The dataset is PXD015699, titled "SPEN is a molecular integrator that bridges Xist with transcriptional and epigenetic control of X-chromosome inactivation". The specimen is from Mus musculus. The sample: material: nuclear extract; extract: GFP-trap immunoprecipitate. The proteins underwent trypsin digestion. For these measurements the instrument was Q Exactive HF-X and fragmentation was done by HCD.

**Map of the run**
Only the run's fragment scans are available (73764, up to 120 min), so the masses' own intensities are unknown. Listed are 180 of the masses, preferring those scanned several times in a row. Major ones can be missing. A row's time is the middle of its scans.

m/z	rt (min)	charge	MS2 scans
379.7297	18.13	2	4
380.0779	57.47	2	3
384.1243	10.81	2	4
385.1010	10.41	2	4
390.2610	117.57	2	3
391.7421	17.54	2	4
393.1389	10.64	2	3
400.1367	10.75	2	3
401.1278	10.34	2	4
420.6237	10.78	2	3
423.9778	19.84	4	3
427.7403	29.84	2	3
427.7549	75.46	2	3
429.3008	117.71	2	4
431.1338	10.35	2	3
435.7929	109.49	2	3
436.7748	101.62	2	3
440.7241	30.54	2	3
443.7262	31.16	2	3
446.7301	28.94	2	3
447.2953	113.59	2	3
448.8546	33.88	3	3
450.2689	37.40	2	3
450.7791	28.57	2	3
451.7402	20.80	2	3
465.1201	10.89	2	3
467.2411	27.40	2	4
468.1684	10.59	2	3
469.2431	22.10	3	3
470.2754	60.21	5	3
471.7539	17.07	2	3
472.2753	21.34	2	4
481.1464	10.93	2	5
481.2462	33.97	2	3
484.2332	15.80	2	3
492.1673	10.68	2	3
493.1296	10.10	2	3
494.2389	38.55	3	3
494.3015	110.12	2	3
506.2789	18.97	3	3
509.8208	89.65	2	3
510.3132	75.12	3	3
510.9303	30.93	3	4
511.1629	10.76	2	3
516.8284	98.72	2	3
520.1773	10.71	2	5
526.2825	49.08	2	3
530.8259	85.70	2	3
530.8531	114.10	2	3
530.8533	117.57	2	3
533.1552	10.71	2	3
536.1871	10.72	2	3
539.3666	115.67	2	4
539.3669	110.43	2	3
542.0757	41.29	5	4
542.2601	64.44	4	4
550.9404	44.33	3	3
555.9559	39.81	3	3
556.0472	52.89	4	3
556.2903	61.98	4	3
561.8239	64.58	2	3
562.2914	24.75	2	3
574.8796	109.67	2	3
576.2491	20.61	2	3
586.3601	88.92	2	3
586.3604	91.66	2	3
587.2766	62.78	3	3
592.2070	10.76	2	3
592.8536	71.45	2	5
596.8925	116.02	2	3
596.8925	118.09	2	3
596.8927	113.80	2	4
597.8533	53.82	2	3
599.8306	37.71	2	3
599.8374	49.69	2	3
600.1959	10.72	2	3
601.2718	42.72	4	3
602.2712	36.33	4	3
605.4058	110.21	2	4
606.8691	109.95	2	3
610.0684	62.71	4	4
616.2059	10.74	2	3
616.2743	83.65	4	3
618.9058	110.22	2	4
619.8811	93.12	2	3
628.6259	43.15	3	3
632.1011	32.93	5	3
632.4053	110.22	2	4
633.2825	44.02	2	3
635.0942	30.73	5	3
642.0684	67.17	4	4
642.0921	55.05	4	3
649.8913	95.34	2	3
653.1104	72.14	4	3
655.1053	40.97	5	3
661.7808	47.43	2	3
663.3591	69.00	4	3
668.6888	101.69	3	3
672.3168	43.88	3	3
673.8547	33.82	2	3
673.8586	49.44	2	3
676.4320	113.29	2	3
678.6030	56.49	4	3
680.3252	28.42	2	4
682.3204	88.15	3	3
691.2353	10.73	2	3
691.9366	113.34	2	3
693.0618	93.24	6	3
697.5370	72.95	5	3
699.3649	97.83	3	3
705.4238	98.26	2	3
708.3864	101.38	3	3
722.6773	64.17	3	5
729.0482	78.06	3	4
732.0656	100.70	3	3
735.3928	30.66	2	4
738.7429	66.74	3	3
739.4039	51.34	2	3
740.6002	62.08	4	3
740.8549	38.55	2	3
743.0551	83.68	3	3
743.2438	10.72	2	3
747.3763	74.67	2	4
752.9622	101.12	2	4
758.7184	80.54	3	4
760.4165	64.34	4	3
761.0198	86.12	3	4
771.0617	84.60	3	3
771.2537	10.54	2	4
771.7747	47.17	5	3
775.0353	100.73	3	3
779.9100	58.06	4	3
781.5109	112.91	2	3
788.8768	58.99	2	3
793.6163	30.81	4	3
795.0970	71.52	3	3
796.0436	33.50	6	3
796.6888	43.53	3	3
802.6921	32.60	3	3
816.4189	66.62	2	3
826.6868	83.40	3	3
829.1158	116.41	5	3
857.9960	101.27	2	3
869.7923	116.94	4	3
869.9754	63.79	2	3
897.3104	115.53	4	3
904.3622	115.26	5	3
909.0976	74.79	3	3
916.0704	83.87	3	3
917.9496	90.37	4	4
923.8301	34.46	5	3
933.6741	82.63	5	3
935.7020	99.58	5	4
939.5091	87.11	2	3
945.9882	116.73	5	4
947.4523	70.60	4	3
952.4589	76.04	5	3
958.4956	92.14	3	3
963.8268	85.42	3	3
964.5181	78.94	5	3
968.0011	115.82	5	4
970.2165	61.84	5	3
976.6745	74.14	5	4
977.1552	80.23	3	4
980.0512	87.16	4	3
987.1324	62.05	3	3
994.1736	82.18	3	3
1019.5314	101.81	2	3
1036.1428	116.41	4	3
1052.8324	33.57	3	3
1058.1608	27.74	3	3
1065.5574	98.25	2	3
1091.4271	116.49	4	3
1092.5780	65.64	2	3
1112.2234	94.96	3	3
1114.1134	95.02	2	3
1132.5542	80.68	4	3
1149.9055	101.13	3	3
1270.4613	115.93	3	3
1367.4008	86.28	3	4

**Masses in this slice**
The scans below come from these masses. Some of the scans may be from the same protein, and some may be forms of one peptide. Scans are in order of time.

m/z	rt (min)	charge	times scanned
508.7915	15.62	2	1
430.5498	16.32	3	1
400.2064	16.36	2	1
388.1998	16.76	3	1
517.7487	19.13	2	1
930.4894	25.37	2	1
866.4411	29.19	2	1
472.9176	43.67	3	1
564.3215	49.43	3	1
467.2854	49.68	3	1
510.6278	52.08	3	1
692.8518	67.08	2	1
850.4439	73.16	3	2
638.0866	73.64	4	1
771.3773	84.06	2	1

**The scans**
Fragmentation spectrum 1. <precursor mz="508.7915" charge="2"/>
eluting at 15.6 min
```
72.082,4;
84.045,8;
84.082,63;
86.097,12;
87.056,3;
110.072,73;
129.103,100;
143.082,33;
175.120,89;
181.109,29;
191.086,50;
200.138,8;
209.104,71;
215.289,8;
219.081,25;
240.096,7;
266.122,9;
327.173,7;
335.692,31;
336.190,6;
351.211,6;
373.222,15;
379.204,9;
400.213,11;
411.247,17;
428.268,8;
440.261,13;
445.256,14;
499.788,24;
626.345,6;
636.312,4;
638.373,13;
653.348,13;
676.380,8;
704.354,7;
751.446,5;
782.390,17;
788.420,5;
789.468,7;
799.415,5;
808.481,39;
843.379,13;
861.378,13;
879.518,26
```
Interpreted peaks:
* 175.120 = y1 +R
* 373.222 = y3 +PT
* 638.373 = y5 +KH
* 751.446 = y6 +I
* 808.481 = y7 +G
* 879.518 = y8 +A
* 440.261 = y8^2
* 209.104 = b2 +HA
* 266.122 = b3 +G
* 379.204 = b4 +I
* 626.345 = b6-H2O
* 181.109 = a2
* 499.788 = prec-H2O^2
* 84.082 = imm. K-NH3
* 86.097 = imm. L/I
* 110.072 = imm. H
Best candidate: HAGIKHPTR (99%)
Protein: Developmental pluripotency-associated protein 2 (Dppa2, Q9CWH0)

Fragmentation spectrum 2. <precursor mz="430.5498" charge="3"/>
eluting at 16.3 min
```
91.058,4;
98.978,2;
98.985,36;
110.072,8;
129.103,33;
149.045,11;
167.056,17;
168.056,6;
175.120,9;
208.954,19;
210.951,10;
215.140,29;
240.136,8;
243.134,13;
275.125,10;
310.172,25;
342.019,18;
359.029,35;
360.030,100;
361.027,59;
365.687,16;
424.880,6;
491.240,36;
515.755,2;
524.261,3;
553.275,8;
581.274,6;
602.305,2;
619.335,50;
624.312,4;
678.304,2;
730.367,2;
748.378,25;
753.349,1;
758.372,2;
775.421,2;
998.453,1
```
Interpreted peaks:
* 175.120 = y1 +R
* 553.275 = y5
* 624.312 = y6 +A
* 753.349 = y7 +E
* 581.274 = y10^2 +DRH
* 424.880 = prec-NH3^3
* 110.072 = imm. H
Best candidate: KDRHEASGFSR (90%)
Protein: Splicing factor 45 (Rbm17, Q8JZX4)

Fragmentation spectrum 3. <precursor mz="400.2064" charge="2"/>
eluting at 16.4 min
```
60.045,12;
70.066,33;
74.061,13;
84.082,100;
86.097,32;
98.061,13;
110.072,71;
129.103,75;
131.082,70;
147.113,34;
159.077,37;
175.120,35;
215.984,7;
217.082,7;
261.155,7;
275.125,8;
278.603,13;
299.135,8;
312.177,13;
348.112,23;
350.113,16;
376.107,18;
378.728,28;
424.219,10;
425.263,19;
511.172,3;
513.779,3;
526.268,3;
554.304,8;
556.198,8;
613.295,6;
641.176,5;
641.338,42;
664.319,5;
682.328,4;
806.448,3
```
Interpreted peaks:
* 175.120 = y1 +R
* 312.177 = y2 +H
* 425.263 = y3 +L
* 554.304 = y4 +E
* 641.338 = y5 +S
* 159.077 = b2 +SA
* 60.045 = a1
* 131.082 = a2
* 217.082 = internal SE
* 86.097 = imm. L/I
* 110.072 = imm. H
Best candidate: SASELHR (99%)
Protein: Chromodomain-helicase-DNA-binding protein 1-like (Chd1l, Q9CXF7)

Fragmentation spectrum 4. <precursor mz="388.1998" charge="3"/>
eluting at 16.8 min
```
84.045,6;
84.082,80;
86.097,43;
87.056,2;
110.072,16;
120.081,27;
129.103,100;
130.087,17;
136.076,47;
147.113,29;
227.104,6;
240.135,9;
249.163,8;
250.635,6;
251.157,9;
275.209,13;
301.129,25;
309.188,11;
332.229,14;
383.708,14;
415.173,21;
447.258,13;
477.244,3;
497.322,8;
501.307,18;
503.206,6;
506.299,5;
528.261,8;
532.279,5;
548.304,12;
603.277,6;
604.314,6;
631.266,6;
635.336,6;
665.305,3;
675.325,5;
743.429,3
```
Interpreted peaks:
* 147.113 = y1 +K
* 275.209 = y2 +K
* 332.229 = y3 +G
* 447.258 = y4 +D
* 548.304 = y5 +T
* 635.336 = y6 +S
* 301.129 = b2 +YH
* 415.173 = b3 +N
* 528.261 = b4 +L
* 129.103 = y1-H2O
* 130.087 = y1-NH3
* 84.082 = imm. K-NH3
* 86.097 = imm. L/I
* 87.056 = imm. N
* 110.072 = imm. H
* 136.076 = imm. Y
Best candidate: YHNLSTDGKK (99%)
Protein: Developmental pluripotency-associated protein 2 (Dppa2, Q9CWH0)

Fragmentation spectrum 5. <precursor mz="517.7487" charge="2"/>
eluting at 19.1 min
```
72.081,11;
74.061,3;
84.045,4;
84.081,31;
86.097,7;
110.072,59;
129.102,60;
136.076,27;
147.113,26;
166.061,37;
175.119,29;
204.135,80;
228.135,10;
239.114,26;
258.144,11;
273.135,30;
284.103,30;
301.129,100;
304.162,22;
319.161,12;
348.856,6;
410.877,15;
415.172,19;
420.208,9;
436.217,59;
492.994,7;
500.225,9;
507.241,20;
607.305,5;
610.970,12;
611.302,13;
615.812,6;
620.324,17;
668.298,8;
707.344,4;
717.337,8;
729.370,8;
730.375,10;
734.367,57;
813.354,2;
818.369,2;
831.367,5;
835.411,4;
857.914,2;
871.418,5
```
Against scan 4, this peptide measures about 128.09 Da lighter. Recurring here: that scan's b2, b3 and y1. Shifted by that mass: scan 4's y3 to 204.135 (y2 here), y4 to 319.161 (y3 here), y5 to 420.208 (y4 here), y6 to 507.241 (y5 here).
Interpreted peaks:
* 147.113 = y1 +K
* 204.135 = y2 +G
* 319.161 = y3 +D
* 420.208 = y4 +T
* 507.241 = y5 +S
* 620.324 = y6 +L
* 734.367 = y7 +N
* 871.418 = y8 +H
* 436.217 = y8^2
* 301.129 = b2 +YH
* 415.172 = b3 +N
* 831.367 = b7
* 129.102 = y1-H2O
* 717.337 = y7-NH3
* 813.354 = b7-H2O
* 273.135 = a2
* 228.135 = internal NL
* 74.061 = imm. T
* 84.081 = imm. K-NH3
* 86.097 = imm. L/I
* 110.072 = imm. H
* 136.076 = imm. Y
Best candidate: YHNLSTDGK (99%)
Protein: Developmental pluripotency-associated protein 2 (Dppa2, Q9CWH0)

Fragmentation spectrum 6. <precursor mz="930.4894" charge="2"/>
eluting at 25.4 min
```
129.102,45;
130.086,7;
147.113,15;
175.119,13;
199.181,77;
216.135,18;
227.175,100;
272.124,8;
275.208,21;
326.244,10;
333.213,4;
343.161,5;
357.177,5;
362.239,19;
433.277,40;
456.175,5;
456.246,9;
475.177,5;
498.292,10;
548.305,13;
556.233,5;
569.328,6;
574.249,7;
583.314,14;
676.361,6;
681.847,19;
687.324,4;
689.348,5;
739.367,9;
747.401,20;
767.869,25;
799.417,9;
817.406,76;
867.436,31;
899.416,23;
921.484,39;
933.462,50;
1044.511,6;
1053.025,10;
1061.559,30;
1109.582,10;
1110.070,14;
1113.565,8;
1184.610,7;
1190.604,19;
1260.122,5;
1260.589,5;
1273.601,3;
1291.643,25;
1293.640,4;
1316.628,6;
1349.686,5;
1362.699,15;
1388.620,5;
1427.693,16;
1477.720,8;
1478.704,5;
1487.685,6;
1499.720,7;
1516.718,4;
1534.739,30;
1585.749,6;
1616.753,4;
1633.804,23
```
Interpreted peaks:
* 147.113 = y1 +K
* 275.208 = y2 +K
* 362.239 = y3 +S
* 433.277 = y4 +A
* 548.305 = y5 +D
* 676.361 = y6 +Q
* 747.401 = y7 +A
* 933.462 = y9 +GE
* 1061.559 = y10 +K
* 1190.604 = y11 +E
* 1291.643 = y12 +T
* 1362.699 = y13 +A
* 681.847 = y13^2
* 1477.720 = y14 +D
* 739.367 = y14^2
* 1534.739 = y15 +G
* 767.869 = y15^2
* 1633.804 = y16 +V
* 817.406 = y16^2
* 227.175 = b2 +II
* 326.244 = b3 +V
* 498.292 = b5 +GD
* 569.328 = b6 +A
* 799.417 = b8 +TE
* 1113.565 = b11 +KGE
* 1184.610 = b12 +A
* 1427.693 = b14 +QD
* 129.102 = y1-H2O
* 130.086 = y1-NH3
* 1516.718 = y15-H2O
* 199.181 = a2
* 921.484 = prec-H2O^2
* 216.135 = internal SK
* 272.124 = internal VGD
* 343.161 = internal VGDA
Best candidate: IIVGDATEKGEAQDASKK (99%)
Protein: Splicing factor 45 (Rbm17, Q8JZX4)

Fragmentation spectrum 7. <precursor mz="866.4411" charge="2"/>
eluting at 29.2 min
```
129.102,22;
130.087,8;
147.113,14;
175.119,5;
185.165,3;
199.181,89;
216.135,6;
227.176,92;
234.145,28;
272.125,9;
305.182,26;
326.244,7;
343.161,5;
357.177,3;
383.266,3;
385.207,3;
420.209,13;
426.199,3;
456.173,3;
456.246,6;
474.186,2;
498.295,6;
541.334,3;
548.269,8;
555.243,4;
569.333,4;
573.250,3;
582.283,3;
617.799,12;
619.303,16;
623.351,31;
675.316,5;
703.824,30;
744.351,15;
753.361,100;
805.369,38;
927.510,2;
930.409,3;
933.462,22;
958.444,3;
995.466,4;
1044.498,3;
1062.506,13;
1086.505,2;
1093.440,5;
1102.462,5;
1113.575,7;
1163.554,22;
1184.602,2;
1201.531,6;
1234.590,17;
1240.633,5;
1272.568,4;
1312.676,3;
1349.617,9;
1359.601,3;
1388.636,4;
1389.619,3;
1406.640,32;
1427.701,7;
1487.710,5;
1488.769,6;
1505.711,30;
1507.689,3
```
Against scan 6, the neutral mass is about 128.10 Da lighter. Recurring here: that scan's b2, b3, b5, b6, b11, b14 and y1. Moved by the same mass: that scan's y3 to 234.145 (y2 here), y4 to 305.182 (y3 here), y5 to 420.209 (y4 here), y6 to 548.269 (y5 here), y7 to 619.303 (y6 here).
Interpreted peaks:
* 147.113 = y1 +K
* 234.145 = y2 +S
* 305.182 = y3 +A
* 420.209 = y4 +D
* 548.269 = y5 +Q
* 619.303 = y6 +A
* 805.369 = y8 +GE
* 933.462 = y9 +K
* 1062.506 = y10 +E
* 1163.554 = y11 +T
* 582.283 = y11^2
* 1234.590 = y12 +A
* 617.799 = y12^2
* 1349.617 = y13 +D
* 675.316 = y13^2
* 1406.640 = y14 +G
* 703.824 = y14^2
* 1505.711 = y15 +V
* 753.361 = y15^2
* 227.176 = b2 +II
* 326.244 = b3 +V
* 383.266 = b4 +G
* 498.295 = b5 +D
* 569.333 = b6 +A
* 927.510 = b9 +TEK
* 1113.575 = b11 +GE
* 1312.676 = b13 +AQ
* 1427.701 = b14 +D
* 129.102 = y1-H2O
* 130.087 = y1-NH3
* 216.135 = y2-H2O
* 1044.498 = y10-H2O
* 1388.636 = y14-H2O
* 1389.619 = y14-NH3
* 1487.710 = y15-H2O
* 744.351 = y15-H2O^2
* 199.181 = a2
* 541.334 = a6
* 272.125 = internal VGD
* 343.161 = internal VGDA
* 385.207 = internal IVGD
Best candidate: IIVGDATEKGEAQDASK (99%)
Protein: Splicing factor 45 (Rbm17, Q8JZX4)

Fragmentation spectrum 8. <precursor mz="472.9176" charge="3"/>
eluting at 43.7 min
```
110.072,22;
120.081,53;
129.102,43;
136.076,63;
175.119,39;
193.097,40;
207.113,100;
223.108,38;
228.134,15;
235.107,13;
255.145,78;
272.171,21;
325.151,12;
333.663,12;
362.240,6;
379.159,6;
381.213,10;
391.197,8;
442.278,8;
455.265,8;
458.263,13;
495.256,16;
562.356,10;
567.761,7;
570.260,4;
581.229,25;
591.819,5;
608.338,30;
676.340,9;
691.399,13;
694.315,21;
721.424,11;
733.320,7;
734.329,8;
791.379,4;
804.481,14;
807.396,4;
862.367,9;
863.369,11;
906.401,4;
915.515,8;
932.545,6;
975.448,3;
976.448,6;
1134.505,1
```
Interpreted peaks:
* 362.240 = y3 +KSK
* 562.356 = y5 +SL
* 691.399 = y6 +E
* 804.481 = y7 +L
* 932.545 = y8 +Q
* 591.819 = y10^2 +SY
* 235.107 = b2 +SF
* 129.102 = y1-H2O
* 915.515 = y8-NH3
* 458.263 = y8-NH3^2
* 207.113 = a2
* 379.159 = internal SYQ
* 120.081 = imm. F
* 136.076 = imm. Y
Best candidate: SFSYQLESLKSK (99%)
Protein: Ubiquitin carboxyl-terminal hydrolase 36 (Usp36, B1AQJ2)
Further peaks fit a co-eluting peptide: AEHDQLLLNYAK (3+), giving y3 381.213, y4 495.256, b5 581.229, y5 608.338, b6 694.315, y6 721.424, b7 807.396

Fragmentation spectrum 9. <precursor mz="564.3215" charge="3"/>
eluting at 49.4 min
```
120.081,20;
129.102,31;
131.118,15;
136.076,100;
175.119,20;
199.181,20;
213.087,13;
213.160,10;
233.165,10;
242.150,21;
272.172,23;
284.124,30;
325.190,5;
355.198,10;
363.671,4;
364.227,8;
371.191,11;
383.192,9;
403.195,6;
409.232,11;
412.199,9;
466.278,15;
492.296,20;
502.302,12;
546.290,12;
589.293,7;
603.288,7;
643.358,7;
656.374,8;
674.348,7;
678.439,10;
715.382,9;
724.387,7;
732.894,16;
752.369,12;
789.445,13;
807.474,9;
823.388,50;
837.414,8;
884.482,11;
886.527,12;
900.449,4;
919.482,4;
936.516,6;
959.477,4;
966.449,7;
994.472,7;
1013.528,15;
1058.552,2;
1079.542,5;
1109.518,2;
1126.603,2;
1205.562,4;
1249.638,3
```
Interpreted peaks:
* 466.278 = y3 +YRK
* 807.474 = y6 +EIV
* 936.516 = y7 +E
* 732.894 = y12^2
* 656.374 = b6
* 884.482 = b8 +VE
* 1013.528 = b9 +E
* 1126.603 = b10 +I
* 129.102 = y1-H2O
* 919.482 = y7-NH3
* 724.387 = y12-NH3^2
* 199.181 = a2
* 136.076 = imm. Y
Best candidate: LIGRDTVEEIVYRK (99%)
Protein: Chromodomain-helicase-DNA-binding protein 1-like (Chd1l, Q9CXF7)

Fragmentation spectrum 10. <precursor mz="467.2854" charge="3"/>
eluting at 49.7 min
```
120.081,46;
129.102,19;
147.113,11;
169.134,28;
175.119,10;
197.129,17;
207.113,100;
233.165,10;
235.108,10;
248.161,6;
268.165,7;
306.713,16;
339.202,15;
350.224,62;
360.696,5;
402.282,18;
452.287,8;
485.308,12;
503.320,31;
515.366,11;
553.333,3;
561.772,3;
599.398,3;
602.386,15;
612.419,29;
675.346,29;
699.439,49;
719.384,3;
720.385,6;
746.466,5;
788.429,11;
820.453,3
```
Interpreted peaks:
* 175.119 = y1 +R
* 402.282 = y3 +KV
* 515.366 = y4 +I
* 612.419 = y5 +P
* 306.713 = y5^2
* 675.346 = b5
* 788.429 = b6 +I
* 120.081 = imm. F
Best candidate: LERFEIPIKVR (99%)
Protein: Long-chain-fatty-acid--CoA ligase 4 (Acsl4, Q9QUJ7)

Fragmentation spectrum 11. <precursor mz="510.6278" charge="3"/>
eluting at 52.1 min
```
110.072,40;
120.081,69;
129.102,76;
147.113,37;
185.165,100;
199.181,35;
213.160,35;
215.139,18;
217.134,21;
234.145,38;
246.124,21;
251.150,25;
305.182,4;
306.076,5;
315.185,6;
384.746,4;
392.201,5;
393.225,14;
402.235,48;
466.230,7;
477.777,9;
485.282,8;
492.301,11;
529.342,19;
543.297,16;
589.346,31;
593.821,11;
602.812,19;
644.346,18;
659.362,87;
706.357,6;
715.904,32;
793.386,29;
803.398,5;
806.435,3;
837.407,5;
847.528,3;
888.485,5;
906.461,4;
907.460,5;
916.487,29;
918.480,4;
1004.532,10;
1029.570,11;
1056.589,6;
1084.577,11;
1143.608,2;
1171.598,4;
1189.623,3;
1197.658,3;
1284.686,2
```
Interpreted peaks:
* 147.113 = y1 +K
* 234.145 = y2 +S
* 305.182 = y3 +A
* 402.235 = y4 +P
* 659.362 = y11^2
* 715.904 = y12^2 +L
* 213.160 = b2 +VL
* 129.102 = y1-H2O
* 185.165 = a2
* 120.081 = imm. F
Best candidate: VLLQRIEFEPASK (99%)
Protein: Ubiquitin carboxyl-terminal hydrolase 36 (Usp36, B1AQJ2)

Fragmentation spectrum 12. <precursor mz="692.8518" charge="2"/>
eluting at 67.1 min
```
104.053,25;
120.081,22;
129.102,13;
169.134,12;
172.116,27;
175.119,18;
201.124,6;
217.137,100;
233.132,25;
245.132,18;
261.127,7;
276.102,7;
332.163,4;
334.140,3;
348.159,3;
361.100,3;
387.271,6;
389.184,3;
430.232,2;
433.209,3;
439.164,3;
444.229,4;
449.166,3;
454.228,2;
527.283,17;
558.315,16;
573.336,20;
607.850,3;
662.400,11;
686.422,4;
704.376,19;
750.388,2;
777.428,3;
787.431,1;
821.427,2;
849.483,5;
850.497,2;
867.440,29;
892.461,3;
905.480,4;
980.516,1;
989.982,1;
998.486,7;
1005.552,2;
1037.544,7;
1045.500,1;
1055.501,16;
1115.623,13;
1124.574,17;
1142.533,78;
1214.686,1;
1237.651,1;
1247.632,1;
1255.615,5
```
Interpreted peaks:
* 175.119 = y1 +R
* 387.271 = y3 +IV
* 573.336 = y5 +GE
* 686.422 = y6 +L
* 849.483 = y7 +Y
* 980.516 = y8 +M
* 1037.544 = y9 +G
* 1124.574 = y10 +S
* 1237.651 = y11 +I
* 261.127 = b2 +M(+15.99)I
* 348.159 = b3 +S
* 233.132 = a2
* 276.102 = internal SGM
* 389.184 = internal ISGM
* 439.164 = internal SGMY
* 104.053 = imm. M
Best candidate: M(+15.99)ISGMYLGEIVR (55%); else M(+15.99)ISGLYMGELVR (35%)
Different peptides fit this precursor.
Protein: Hexokinase-2 (Hk2, O08528) (or a close relative), if the peptide is right
Further peaks fit a co-eluting peptide: ADEDGFEVVPIQDPVKYR (3+), giving y5 662.400, y6 777.428, y7 905.480, y9 1115.623, y10 1214.686

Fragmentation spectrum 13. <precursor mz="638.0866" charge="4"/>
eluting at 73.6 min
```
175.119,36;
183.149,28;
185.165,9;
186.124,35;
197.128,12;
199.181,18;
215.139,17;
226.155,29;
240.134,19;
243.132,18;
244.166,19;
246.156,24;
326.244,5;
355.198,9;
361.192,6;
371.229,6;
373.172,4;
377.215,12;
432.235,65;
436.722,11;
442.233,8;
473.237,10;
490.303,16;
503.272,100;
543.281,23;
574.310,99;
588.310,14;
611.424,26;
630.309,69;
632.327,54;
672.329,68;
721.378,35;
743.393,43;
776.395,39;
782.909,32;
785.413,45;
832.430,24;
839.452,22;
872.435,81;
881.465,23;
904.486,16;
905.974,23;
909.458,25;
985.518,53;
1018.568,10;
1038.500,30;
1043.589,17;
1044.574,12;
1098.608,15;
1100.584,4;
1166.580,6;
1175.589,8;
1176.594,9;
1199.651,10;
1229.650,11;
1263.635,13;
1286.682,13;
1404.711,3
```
Interpreted peaks:
* 175.119 = y1 +R
* 246.156 = y2 +A
* 432.235 = y3 +W
* 503.272 = y4 +A
* 574.310 = y5 +A
* 721.378 = y6 +F
* 361.192 = y6^2
* 909.458 = y8 +ST
* 1038.500 = y9 +E
* 632.327 = y11^2 +PK
* 782.909 = y14^2 +LTS
* 839.452 = y15^2 +I
* 630.309 = b6
* 743.393 = b7 +L
* 872.435 = b8 +E
* 436.722 = b8^2
* 985.518 = b9 +I
* 1098.608 = b10 +L
* 1199.651 = b11 +T
* 1286.682 = b12 +S
* 240.134 = b2-H2O
* 905.974 = b17-H2O^2
* 197.128 = internal LT-H2O
* 215.139 = internal LT
* 226.155 = internal PK
* 243.132 = internal LE
* 355.198 = internal PKE
* 373.172 = internal ESGV
* 442.233 = internal SPKE
* 543.281 = internal PKEST
Best candidate: KEESGVLEILTSPKESTFAAWAR (99%)
Protein: Developmental pluripotency-associated protein 2 (Dppa2, Q9CWH0)

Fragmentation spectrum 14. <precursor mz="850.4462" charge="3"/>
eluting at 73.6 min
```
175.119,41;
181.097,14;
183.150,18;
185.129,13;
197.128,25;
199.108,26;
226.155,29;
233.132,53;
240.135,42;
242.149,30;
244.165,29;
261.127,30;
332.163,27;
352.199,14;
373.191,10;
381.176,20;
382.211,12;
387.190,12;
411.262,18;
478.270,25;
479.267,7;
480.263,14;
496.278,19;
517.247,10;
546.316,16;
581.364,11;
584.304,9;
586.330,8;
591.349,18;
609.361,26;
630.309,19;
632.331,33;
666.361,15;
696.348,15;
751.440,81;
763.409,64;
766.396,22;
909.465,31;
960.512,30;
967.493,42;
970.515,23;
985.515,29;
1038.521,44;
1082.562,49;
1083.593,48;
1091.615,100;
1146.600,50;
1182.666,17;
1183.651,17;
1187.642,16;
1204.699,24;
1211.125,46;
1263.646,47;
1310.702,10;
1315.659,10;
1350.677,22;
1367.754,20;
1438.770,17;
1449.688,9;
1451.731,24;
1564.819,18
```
The same neutral mass as scan 13, at another charge and at about the same time. The peaks in common include that scan's b6, b9, y1, y8, y9 and y11^2.
Interpreted peaks:
* 175.119 = y1 +R
* 909.465 = y8
* 1038.521 = y9 +E
* 1263.646 = y11 +PK
* 632.331 = y11^2
* 1350.677 = y12 +S
* 1451.731 = y13 +T
* 1564.819 = y14 +L
* 960.512 = y17^2 +LEI
* 1146.600 = y21^2
* 1211.125 = y22^2 +E
* 387.190 = b3 +KEE
* 630.309 = b6 +SGV
* 985.515 = b9 +LEI
* 240.135 = b2-H2O
* 967.493 = b9-H2O
Best candidate: KEESGVLEILTSPKESTFAAWAR (99%)
Protein: Developmental pluripotency-associated protein 2 (Dppa2, Q9CWH0)

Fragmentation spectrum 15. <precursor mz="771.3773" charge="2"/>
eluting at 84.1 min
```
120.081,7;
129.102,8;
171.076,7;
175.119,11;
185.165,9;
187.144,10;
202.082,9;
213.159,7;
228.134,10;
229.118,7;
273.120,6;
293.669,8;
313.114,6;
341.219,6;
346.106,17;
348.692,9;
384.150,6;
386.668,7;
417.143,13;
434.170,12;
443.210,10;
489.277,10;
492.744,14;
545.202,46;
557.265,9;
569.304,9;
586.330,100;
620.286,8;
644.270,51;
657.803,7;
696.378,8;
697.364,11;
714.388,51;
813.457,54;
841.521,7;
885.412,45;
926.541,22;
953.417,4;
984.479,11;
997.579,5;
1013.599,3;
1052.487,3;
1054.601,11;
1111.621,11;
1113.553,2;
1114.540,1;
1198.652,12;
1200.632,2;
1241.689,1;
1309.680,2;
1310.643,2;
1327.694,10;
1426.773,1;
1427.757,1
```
Interpreted peaks:
* 175.119 = y1 +R
* 489.277 = y4 +LNS
* 586.330 = y5 +P
* 228.134 = b3 +GGI
* 569.304 = y5-NH3
Best candidate: GGIHSNLCSSPLNSR (35%)
Protein: Baculoviral IAP repeat-containing protein 2 (Birc2, Q62210), if the peptide is right

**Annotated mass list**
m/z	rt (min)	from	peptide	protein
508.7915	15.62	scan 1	HAGIKHPTR	Dppa2
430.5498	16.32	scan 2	KDRHEASGFSR	Rbm17
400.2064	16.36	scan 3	SASELHR	Chd1l
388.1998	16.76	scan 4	YHNLSTDGKK	Dppa2
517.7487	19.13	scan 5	YHNLSTDGK	Dppa2
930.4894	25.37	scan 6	IIVGDATEKGEAQDASKK	Rbm17
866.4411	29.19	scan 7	IIVGDATEKGEAQDASK	Rbm17
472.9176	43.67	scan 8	SFSYQLESLKSK	Usp36
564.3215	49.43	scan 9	LIGRDTVEEIVYRK	Chd1l
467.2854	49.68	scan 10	LERFEIPIKVR	Acsl4
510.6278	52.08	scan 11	VLLQRIEFEPASK	Usp36
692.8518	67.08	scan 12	M(+15.99)ISGMYLGEIVR (uncertain)	Hk2 (or a close relative), if the peptide is right
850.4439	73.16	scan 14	KEESGVLEILTSPKESTFAAWAR	Dppa2
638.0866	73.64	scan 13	KEESGVLEILTSPKESTFAAWAR	Dppa2
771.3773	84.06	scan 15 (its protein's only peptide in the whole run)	GGIHSNLCSSPLNSR (only a guess)	Birc2, if the peptide is right (rests on one peptide)

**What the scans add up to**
- Scans 1, 4, 5, 13 and 14: 4 peptides of Developmental pluripotency-associated protein 2 (Dppa2, Q9CWH0). These scans cover residues 63-71, 99-108 and 160-182 of its 301 residues.
- Scans 2, 6 and 7: 3 peptides of Splicing factor 45 (Rbm17, Q8JZX4). These scans cover residues 139-149 and 277-294 of its 405 residues.
- Scans 3 and 9: 2 peptides of Chromodomain-helicase-DNA-binding protein 1-like (Chd1l, Q9CXF7). These scans cover residues 240-246 and 463-476 of its 900 residues.
- Scans 8 and 11: 2 peptides of Ubiquitin carboxyl-terminal hydrolase 36 (Usp36, B1AQJ2). These scans cover residues 35-59 of its 1098 residues.